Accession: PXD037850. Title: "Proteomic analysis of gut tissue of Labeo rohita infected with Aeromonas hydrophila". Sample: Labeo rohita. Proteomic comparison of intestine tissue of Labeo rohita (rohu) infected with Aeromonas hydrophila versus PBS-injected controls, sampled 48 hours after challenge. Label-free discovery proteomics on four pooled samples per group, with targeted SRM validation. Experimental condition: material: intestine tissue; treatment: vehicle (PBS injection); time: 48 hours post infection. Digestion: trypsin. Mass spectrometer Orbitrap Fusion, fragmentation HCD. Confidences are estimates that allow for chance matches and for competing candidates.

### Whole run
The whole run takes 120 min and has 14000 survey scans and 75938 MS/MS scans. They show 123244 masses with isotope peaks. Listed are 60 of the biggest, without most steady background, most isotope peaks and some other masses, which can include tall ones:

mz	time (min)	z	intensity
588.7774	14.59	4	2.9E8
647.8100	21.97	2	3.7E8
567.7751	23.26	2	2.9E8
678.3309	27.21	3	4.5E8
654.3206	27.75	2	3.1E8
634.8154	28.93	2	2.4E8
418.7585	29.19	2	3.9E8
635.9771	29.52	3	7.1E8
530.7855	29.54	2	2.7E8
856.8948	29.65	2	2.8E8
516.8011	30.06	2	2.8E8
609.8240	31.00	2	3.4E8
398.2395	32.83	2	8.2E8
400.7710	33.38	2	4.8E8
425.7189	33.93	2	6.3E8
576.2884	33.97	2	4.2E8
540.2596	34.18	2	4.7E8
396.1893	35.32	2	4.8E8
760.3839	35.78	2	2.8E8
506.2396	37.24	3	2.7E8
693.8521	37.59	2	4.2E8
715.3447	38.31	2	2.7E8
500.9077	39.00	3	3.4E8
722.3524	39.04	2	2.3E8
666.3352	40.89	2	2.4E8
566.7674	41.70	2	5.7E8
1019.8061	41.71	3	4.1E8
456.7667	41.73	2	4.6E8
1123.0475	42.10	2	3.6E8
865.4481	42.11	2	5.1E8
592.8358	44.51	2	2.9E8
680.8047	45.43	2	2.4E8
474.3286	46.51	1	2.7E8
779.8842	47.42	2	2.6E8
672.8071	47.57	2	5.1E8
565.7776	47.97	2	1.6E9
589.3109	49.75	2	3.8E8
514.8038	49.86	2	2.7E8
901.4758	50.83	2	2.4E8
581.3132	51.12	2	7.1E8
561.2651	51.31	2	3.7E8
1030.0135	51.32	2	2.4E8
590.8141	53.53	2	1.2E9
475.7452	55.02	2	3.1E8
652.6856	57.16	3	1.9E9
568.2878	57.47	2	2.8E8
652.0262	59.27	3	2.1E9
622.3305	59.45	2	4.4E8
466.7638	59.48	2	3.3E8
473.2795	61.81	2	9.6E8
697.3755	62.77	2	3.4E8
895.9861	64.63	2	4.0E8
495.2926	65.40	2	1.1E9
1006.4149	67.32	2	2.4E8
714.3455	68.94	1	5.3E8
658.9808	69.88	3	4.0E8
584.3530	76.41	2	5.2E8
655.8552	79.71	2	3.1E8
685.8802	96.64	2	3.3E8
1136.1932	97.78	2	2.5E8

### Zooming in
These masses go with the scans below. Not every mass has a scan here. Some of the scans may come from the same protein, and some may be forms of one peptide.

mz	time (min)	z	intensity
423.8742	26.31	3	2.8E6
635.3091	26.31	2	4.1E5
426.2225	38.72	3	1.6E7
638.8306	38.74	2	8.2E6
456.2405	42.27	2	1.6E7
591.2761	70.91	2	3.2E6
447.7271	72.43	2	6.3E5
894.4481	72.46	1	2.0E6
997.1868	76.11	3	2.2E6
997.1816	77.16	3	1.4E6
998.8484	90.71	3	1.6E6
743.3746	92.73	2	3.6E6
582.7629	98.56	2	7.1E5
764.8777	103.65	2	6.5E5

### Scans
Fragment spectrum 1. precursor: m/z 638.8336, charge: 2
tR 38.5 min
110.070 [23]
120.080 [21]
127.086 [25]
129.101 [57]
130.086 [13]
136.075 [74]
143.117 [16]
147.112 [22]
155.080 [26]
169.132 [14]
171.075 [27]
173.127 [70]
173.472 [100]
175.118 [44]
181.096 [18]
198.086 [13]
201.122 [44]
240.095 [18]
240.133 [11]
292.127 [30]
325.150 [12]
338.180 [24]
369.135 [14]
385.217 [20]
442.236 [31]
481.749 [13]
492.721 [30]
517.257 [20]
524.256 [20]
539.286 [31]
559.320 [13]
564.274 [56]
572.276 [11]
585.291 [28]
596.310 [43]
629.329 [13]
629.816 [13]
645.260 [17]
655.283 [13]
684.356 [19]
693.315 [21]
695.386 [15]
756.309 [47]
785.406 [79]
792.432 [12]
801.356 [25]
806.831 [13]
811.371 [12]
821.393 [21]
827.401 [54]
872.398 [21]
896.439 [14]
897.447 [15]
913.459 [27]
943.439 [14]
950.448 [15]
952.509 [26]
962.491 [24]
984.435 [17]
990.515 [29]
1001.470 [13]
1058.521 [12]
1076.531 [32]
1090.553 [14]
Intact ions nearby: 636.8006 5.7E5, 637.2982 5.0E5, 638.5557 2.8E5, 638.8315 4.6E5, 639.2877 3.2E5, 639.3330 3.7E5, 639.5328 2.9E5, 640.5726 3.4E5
Fragment ions: 147.112 y1; 385.217 y3; 585.291 y5; 684.356 y6; 785.406 y7; 913.459 y8; 1076.531 y9; 201.122 b2; 129.101 y1-H2O; 130.086 y1-NH3; 896.439 y8-NH3; 1058.521 y9-H2O; 173.127 a2; 629.816 prec-H2O^2+; 110.070 imm H; 136.075 imm Y; 897.447 y8-NH3 M+1
Best hit: SLYQTVAEHTK (very strong)

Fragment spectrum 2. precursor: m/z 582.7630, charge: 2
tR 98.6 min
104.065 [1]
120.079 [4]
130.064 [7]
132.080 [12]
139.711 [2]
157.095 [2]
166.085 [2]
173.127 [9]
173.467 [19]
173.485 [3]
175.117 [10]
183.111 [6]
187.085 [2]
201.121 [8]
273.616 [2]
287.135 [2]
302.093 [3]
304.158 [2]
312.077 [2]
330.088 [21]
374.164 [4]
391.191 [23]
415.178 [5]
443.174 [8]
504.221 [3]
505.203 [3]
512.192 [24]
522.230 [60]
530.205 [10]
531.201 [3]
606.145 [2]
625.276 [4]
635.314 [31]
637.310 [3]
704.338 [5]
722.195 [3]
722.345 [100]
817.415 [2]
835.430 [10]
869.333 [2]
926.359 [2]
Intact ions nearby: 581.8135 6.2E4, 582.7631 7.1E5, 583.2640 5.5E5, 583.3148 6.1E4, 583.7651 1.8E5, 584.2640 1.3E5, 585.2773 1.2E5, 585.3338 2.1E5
Fragment ions: 175.117 y1; 304.158 y2; 391.191 y3; 522.230 y4; 635.314 y5; 722.345 y6; 835.430 y7; 330.088 b2; 443.174 b3; 530.205 b4; 287.135 y2-NH3; 374.164 y3-NH3; 504.221 y4-H2O; 505.203 y4-NH3; 704.338 y6-H2O; 817.415 y7-H2O; 312.077 b2-H2O; 512.192 b4-H2O; 625.276 b5-H2O; 302.093 a2; 415.178 a3; 173.127 IS-CO internal; 183.111 IS-H2O internal; 201.121 IS internal
Best hit: C[Pyro-carbamidomethyl]WISIMSER (moderate)

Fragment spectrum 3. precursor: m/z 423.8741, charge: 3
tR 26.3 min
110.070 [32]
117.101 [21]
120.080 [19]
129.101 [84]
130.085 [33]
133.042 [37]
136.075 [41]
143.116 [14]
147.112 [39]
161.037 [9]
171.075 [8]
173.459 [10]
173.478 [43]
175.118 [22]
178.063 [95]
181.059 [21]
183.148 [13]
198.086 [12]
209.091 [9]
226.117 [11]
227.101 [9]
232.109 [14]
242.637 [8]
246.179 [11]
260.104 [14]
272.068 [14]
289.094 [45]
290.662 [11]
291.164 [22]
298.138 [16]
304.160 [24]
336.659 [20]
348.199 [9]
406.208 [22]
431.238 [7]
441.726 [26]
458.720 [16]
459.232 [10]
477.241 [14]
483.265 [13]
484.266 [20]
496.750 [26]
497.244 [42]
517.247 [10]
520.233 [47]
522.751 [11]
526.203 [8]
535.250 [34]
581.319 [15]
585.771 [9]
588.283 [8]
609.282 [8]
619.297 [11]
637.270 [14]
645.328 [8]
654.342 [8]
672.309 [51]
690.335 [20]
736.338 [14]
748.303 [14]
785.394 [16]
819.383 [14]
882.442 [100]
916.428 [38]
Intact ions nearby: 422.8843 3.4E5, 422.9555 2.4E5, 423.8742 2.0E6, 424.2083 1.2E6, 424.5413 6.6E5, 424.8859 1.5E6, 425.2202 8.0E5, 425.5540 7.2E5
Fragment ions: 147.112 y1; 246.179 y2; 406.208 y3; 535.250 y4; 672.309 y5; 336.659 y5^2+; 785.394 y6; 882.442 y7; 441.726 y7^2+; 585.771 y9^2+; 260.104 b2; 129.101 y1-H2O; 130.085 y1-NH3; 496.750 y8-H2O^2+; 497.244 y8-NH3^2+; 232.109 a2; 348.199 PLH internal; 477.241 PLHE internal; 526.203 HEC[Carbamidomethyl]V internal; 637.270 PLHEC[Carbamidomethyl] internal; 736.338 PLHEC[Carbamidomethyl]V internal; 110.070 imm H; 133.042 imm C(cam)
Best hit: VC[Carbamidomethyl]QPLHEC[Carbamidomethyl]VK (very strong)

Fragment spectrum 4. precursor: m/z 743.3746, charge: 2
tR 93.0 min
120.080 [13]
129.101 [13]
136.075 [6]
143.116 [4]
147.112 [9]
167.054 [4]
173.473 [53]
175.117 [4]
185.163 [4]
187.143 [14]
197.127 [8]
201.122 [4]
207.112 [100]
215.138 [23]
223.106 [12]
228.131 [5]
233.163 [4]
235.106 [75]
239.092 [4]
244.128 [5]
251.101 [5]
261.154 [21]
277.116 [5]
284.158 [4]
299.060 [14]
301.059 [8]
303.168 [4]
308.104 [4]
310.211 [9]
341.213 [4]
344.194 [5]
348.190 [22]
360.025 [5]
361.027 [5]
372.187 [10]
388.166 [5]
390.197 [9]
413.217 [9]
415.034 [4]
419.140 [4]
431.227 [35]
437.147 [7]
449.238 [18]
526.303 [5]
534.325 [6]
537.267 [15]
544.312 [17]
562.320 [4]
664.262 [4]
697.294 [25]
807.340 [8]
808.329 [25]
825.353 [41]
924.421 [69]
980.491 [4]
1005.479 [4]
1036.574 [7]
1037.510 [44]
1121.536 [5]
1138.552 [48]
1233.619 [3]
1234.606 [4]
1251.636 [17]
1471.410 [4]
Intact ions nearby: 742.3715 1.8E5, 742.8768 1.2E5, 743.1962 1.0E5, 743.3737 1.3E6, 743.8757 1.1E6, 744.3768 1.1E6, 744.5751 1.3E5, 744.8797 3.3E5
Fragment ions: 147.112 y1; 261.154 y2; 390.197 y3; 537.267 y4; 697.294 y5; 825.353 y6; 924.421 y7; 1037.510 y8; 1138.552 y9; 1251.636 y10; 235.106 b2; 348.190 b3; 449.238 b4; 562.320 b5; 129.101 y1-H2O; 244.128 y2-NH3; 372.187 y3-H2O; 807.340 y6-H2O; 808.329 y6-NH3; 1233.619 y10-H2O; 1234.606 y10-NH3; 431.227 b4-H2O; 544.312 b5-H2O; 207.112 a2; 534.325 a5; 187.143 LT-CO internal; 197.127 LT-H2O internal; 215.138 LT internal; 228.131 VQ internal; 277.116 FE internal; 308.104 C[Carbamidomethyl]F internal; 388.166 VQC[Carbamidomethyl] internal; 419.140 C[Carbamidomethyl]FE-H2O internal; 437.147 C[Carbamidomethyl]FE internal; 120.080 imm F
Best hit: SFLTLVQC[Carbamidomethyl]FENK (very strong)

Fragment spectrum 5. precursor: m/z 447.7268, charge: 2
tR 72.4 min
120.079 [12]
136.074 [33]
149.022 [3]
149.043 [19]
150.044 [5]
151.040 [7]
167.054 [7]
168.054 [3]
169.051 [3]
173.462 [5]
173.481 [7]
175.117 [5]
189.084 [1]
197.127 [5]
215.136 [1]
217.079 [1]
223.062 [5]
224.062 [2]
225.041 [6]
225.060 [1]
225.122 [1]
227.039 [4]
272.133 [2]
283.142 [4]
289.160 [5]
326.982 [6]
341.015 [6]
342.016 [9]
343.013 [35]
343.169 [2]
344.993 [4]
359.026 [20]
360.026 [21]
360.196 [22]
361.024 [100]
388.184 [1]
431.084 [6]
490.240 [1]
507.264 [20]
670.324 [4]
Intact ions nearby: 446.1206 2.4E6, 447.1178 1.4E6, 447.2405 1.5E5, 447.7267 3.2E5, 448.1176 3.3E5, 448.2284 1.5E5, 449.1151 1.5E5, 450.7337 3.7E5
Fragment ions: 175.117 y1; 289.160 y2; 360.196 y3; 507.264 y4; 670.324 y5; 225.122 b2; 388.184 b3; 272.133 y2-NH3; 343.169 y3-NH3; 490.240 y4-NH3; 197.127 a2; 120.079 imm F; 136.074 imm Y
Best hit: [Gln->pyro-Glu]-QLYFANR (very strong)

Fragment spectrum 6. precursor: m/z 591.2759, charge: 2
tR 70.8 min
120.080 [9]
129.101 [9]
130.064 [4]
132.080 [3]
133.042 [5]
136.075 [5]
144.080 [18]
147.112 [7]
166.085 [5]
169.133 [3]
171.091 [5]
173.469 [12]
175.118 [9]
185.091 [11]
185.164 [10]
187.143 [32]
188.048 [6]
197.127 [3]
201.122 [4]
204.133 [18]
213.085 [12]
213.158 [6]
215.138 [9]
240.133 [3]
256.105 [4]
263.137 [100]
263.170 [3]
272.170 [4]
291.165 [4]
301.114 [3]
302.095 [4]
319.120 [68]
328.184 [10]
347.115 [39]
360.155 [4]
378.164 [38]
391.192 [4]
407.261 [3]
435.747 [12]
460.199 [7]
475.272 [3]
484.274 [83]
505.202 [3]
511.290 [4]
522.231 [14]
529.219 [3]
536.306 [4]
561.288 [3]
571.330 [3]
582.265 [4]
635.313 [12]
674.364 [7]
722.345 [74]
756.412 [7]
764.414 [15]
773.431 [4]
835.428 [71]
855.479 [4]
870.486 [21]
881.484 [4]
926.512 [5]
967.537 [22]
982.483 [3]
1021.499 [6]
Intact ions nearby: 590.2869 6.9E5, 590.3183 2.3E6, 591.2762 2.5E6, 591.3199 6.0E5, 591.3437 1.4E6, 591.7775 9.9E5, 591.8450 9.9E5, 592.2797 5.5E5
Fragment ions: 175.118 y1; 391.192 y3; 522.231 y4; 635.313 y5; 722.345 y6; 835.428 y7; 1021.499 y8; 347.115 b2; 460.199 b3; 505.202 y4-NH3; 529.219 b4-H2O; 133.042 a1; 319.120 a2; 582.265 prec-H2O^2+
Best hit: C[Carbamidomethyl]WISIMSER (very strong)
Probably mixed in: TLPPVLELDGK, charge 2, m/z 591.34; its peaks: 147.112 y1; 204.133 y2; 215.138 b2; 561.288 y5; 674.364 y6; 773.431 y7; 870.486 y8; 967.537 y9

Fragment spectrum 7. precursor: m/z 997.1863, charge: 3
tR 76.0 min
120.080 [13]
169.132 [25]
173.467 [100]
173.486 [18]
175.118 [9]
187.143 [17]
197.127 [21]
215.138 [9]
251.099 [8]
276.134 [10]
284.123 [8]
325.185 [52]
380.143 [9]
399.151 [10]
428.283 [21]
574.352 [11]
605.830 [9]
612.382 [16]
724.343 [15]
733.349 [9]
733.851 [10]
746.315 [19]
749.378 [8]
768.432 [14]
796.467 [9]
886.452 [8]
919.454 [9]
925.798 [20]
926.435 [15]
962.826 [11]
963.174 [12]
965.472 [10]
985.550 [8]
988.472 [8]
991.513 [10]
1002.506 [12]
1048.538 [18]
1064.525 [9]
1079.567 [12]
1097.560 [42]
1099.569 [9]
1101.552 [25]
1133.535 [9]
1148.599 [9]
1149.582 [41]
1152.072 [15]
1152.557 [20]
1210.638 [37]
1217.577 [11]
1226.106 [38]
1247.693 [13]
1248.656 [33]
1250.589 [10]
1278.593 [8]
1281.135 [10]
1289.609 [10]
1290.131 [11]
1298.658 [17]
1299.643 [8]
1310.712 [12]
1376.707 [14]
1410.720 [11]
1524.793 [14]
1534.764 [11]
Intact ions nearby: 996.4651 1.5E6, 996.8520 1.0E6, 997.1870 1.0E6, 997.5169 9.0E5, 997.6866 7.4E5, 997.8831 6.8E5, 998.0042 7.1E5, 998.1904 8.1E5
Fragment ions: 574.352 y5; 768.432 y7; 1097.560 y10; 1210.638 y11; 605.830 y11^2+; 1524.793 y14; 991.513 y18^2+; 1101.552 y20^2+; 1152.072 y21^2+; 215.138 b2; 1079.567 y10-H2O; 1064.525 y19-NH3^2+; 1281.135 y23-NH3^2+; 197.127 b2-H2O; 1299.643 b24-NH3^2+; 187.143 a2; 325.185 PVQ internal; 120.080 imm F
Best hit: LTPVQFTGYQETVNTVITNNGHTVQVK via the M+1 peak (strong) or LTPVQ[Deamidated]FTGYQETVNTVITNNGHTVQVK (very weak)
A deamidated peptide is hard to tell from a heavier isotope of the unmodified one.

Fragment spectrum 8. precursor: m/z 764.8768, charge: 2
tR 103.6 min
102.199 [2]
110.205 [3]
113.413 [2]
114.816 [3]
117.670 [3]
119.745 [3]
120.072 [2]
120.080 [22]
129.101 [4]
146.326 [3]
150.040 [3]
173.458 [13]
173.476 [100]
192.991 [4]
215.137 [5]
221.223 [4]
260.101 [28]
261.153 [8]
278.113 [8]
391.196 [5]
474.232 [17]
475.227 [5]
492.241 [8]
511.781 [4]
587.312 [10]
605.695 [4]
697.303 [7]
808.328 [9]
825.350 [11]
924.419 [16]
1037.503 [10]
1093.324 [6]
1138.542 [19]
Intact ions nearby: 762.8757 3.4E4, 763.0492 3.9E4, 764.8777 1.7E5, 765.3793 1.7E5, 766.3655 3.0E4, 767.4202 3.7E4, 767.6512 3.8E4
Against scan 4, this peptide measures about 43.00 Da heavier. Recurring here: scan 4's y2, y5, y6, y7, y8 and y9. Moved by the same mass: that scan's b2 to 278.113, b3 to 391.196, b4 to 492.241.
Fragment ions: 261.153 y2; 697.303 y5; 825.350 y6; 924.419 y7; 1037.503 y8; 1138.542 y9; 278.113 b2; 391.196 b3; 492.241 b4; 129.101 y1-H2O; 808.328 y6-NH3; 260.101 b2-H2O; 474.232 b4-H2O; 587.312 b5-H2O; 215.137 LT internal; 120.080 imm F
Best hit: [Carbamyl]-SFLTLVQC[Carbamidomethyl]FENK (strong)

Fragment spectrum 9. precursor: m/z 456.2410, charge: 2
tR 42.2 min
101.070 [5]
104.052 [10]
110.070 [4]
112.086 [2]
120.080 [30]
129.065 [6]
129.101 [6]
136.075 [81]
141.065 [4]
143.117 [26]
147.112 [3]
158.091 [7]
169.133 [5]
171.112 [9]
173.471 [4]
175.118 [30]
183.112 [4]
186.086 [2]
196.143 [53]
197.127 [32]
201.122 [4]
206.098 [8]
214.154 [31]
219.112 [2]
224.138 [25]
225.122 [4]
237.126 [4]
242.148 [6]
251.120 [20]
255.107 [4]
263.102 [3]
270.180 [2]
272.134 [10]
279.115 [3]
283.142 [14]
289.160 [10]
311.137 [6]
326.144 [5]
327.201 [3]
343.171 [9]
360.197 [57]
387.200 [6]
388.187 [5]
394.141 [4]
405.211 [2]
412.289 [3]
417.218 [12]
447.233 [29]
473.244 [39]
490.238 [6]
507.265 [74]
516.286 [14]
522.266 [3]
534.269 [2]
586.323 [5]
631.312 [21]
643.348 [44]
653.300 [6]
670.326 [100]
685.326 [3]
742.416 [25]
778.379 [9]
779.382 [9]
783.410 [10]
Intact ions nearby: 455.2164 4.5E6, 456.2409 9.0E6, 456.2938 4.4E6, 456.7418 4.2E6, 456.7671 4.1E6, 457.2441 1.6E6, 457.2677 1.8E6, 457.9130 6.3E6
Against scan 5, this peptide measures about 17.03 Da heavier. The peaks in common include that scan's y1, y2, y3, y4 and y5. Shifted by that mass: scan 5's b2 to 242.148, b3 to 405.211.
Fragment ions: 175.118 y1; 289.160 y2; 360.197 y3; 507.265 y4; 670.326 y5; 783.410 y6; 242.148 b2; 405.211 b3; 158.091 y1-NH3; 272.134 y2-NH3; 343.171 y3-NH3; 490.238 y4-NH3; 653.300 y5-NH3; 224.138 b2-H2O; 225.122 b2-NH3; 387.200 b3-H2O; 388.187 b3-NH3; 534.269 b4-H2O; 101.070 a1; 214.154 a2; 447.233 prec-H2O^2+; 186.086 AN internal; 219.112 FA internal; 283.142 YF-CO internal; 311.137 YF internal; 112.086 imm R-NH3; 120.080 imm F; 136.075 imm Y
Best hit: QLYFANR (very strong)

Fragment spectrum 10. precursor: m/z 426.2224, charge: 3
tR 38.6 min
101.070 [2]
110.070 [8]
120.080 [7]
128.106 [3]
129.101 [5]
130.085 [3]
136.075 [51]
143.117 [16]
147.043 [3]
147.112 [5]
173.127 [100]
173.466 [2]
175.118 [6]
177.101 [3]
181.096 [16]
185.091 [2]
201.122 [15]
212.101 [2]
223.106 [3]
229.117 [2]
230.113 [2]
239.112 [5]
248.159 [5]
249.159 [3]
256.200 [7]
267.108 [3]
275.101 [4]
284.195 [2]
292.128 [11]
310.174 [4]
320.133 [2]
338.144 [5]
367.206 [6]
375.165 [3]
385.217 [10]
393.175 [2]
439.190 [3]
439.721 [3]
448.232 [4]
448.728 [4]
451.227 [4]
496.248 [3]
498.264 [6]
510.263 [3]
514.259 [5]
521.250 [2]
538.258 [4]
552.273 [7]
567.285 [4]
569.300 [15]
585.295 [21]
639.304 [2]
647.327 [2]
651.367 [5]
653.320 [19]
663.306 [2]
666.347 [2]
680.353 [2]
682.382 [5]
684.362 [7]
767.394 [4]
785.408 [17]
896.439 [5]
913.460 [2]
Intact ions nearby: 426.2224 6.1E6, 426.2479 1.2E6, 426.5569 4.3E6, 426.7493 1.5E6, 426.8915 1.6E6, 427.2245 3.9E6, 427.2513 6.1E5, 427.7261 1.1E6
Same neutral mass as scan 1, at another charge and at about the same time. Recurring here: scan 1's b2, y1, y3, y5, y6, y7 and y8.
Fragment ions: 147.112 y1; 248.159 y2; 385.217 y3; 514.259 y4; 585.295 y5; 684.362 y6; 785.408 y7; 913.460 y8; 201.122 b2; 129.101 y1-H2O; 130.085 y1-NH3; 367.206 y3-H2O; 496.248 y4-H2O; 567.285 y5-H2O; 666.347 y6-H2O; 767.394 y7-H2O; 896.439 y8-NH3; 448.232 y8-H2O^2+; 448.728 y8-NH3^2+; 173.127 a2; 212.101 QT-H2O internal; 230.113 QT internal; 239.112 HT internal; 267.108 EH internal; 292.128 YQ internal; 320.133 AEH-H2O internal; 338.144 AEH internal; 375.165 YQT-H2O internal; 393.175 YQT internal; 439.190 AEHT internal; 101.070 imm Q; 110.070 imm H; 136.075 imm Y
Best hit: SLYQTVAEHTK (very strong)

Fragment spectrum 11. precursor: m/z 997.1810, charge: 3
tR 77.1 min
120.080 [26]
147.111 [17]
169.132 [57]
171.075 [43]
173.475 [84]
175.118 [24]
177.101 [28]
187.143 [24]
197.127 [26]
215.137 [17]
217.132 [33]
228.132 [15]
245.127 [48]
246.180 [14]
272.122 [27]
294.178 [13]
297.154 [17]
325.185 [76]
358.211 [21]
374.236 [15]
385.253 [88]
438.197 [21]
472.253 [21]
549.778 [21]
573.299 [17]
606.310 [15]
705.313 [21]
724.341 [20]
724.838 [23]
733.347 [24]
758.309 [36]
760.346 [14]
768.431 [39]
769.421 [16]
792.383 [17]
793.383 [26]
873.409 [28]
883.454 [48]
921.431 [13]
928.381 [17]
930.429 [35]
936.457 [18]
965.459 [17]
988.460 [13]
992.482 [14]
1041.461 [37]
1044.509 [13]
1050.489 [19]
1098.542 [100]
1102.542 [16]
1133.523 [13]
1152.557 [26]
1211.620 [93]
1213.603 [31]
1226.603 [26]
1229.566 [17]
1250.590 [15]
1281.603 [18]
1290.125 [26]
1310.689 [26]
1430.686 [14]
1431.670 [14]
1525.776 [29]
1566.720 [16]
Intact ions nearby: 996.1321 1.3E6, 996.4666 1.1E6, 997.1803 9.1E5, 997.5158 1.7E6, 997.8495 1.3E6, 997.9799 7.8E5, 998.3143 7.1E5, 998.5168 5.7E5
Fragment ions: 147.111 y1; 246.180 y2; 374.236 y3; 768.431 y7; 883.454 y8; 1098.542 y10; 549.778 y10^2+; 1211.620 y11; 606.310 y11^2+; 1310.689 y12; 1525.776 y14; 1152.557 y21^2+; 1290.125 y23^2+; 215.137 b2; 1281.603 y23-NH3^2+; 197.127 b2-H2O; 294.178 b3-H2O; 769.421 b7-H2O; 1250.590 b23-NH3^2+; 187.143 a2; 325.185 PVQ internal; 472.253 PVQF internal; 573.299 PVQFT internal; 120.080 imm F
Best hit: LTPVQFTGYQETVNTVITNN[Deamidated]GHTVQVK (strong)

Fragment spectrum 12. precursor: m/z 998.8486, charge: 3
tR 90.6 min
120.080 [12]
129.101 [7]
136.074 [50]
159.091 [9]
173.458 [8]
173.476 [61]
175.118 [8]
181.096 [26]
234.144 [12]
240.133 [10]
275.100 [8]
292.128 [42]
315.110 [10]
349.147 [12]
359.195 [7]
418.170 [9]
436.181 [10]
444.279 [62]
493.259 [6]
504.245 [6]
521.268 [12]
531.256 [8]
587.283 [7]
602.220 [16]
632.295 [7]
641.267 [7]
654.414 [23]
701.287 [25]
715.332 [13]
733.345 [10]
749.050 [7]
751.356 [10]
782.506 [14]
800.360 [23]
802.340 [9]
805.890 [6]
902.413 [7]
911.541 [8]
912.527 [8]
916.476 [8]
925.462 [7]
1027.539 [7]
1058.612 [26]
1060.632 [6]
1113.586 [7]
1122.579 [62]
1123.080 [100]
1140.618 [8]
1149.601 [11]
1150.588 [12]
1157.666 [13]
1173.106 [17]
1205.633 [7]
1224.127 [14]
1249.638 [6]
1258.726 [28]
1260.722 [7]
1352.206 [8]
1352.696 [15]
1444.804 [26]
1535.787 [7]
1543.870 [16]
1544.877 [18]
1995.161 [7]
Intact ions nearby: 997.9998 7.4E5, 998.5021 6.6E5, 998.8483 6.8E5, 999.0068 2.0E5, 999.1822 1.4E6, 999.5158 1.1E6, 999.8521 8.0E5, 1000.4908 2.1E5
Fragment ions: 234.144 y2; 444.279 y4; 654.414 y6; 782.506 y7; 911.541 y8; 1058.612 y9; 1157.666 y10; 1258.726 y11; 1444.804 y12; 1543.870 y13; 1122.579 y20^2+; 1173.106 y21^2+; 1352.206 y25^2+; 292.128 b2; 349.147 b3; 436.181 b4; 751.356 b7; 129.101 y1-H2O; 1113.586 y20-H2O^2+; 275.100 b2-NH3; 418.170 b4-H2O; 531.256 b5-H2O; 632.295 b6-H2O; 733.345 b7-H2O; 315.110 PGC[Carbamidomethyl] internal; 602.220 PGC[Carbamidomethyl]SEA internal; 120.080 imm F; 136.074 imm Y; 159.091 imm W; 1123.080 y20^2+ M+1; 1352.696 y25^2+ M+1; 1544.877 y13 M+1
Best hit: YQGSLTTPGC[Carbamidomethyl]SEAVVWTVFEKPIPLSK (very strong)

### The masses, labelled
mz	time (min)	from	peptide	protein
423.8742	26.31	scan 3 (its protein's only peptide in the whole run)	VC[Carbamidomethyl]QPLHEC[Carbamidomethyl]VK	Platelet-activating factor acetylhydrolase IB subunit alpha1 (A0ABQ8LXI6) (rests on one peptide)
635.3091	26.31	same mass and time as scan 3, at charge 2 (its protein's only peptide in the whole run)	VC[Carbamidomethyl]QPLHEC[Carbamidomethyl]VK	Platelet-activating factor acetylhydrolase IB subunit alpha1 (A0ABQ8LXI6) (rests on one peptide)
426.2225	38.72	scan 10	SLYQTVAEHTK	Annexin (A0ABQ8LD50)
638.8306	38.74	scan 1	SLYQTVAEHTK	Annexin (A0ABQ8LD50)
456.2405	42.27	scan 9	QLYFANR	Annexin (A0ABQ8LD50)
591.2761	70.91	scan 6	C[Carbamidomethyl]WISIMSER	Annexin (A0ABQ8LD50)
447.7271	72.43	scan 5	[Gln->pyro-Glu]-QLYFANR	Annexin (A0ABQ8LD50)
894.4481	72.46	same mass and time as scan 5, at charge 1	[Gln->pyro-Glu]-QLYFANR	Annexin (A0ABQ8LD50)
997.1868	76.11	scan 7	LTPVQFTGYQETVNTVITNNGHTVQVK via the M+1 peak	Dehydrogenase/reductase SDR family member 11 (A0A498L696)
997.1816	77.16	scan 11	LTPVQFTGYQETVNTVITNN[Deamidated]GHTVQVK	Dehydrogenase/reductase SDR family member 11 (A0A498L696)
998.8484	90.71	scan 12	YQGSLTTPGC[Carbamidomethyl]SEAVVWTVFEKPIPLSK	Dehydrogenase/reductase SDR family member 11 (A0A498L696)
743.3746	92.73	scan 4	SFLTLVQC[Carbamidomethyl]FENK	Annexin (A0ABQ8LD50)
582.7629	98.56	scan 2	C[Pyro-carbamidomethyl]WISIMSER (uncertain)	Annexin (A0ABQ8LD50), if the peptide is right
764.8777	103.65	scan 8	[Carbamyl]-SFLTLVQC[Carbamidomethyl]FENK	Annexin (A0ABQ8LD50)

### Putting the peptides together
- Scans 1, 4, 5, 6, 8, 9 and 10: 4 peptides of Annexin (H4Q32_018301, A0ABQ8LD50). These scans cover residues 210-218, 253-271 and 312-322 of its 337 residues. Scan 2 may belong here too.
- Scans 7, 11 and 12: 2 peptides of Dehydrogenase/reductase SDR family member 11 (ROHU_034225, A0A498L696). These scans cover residues 141-167 and 292-318 of its 629 residues.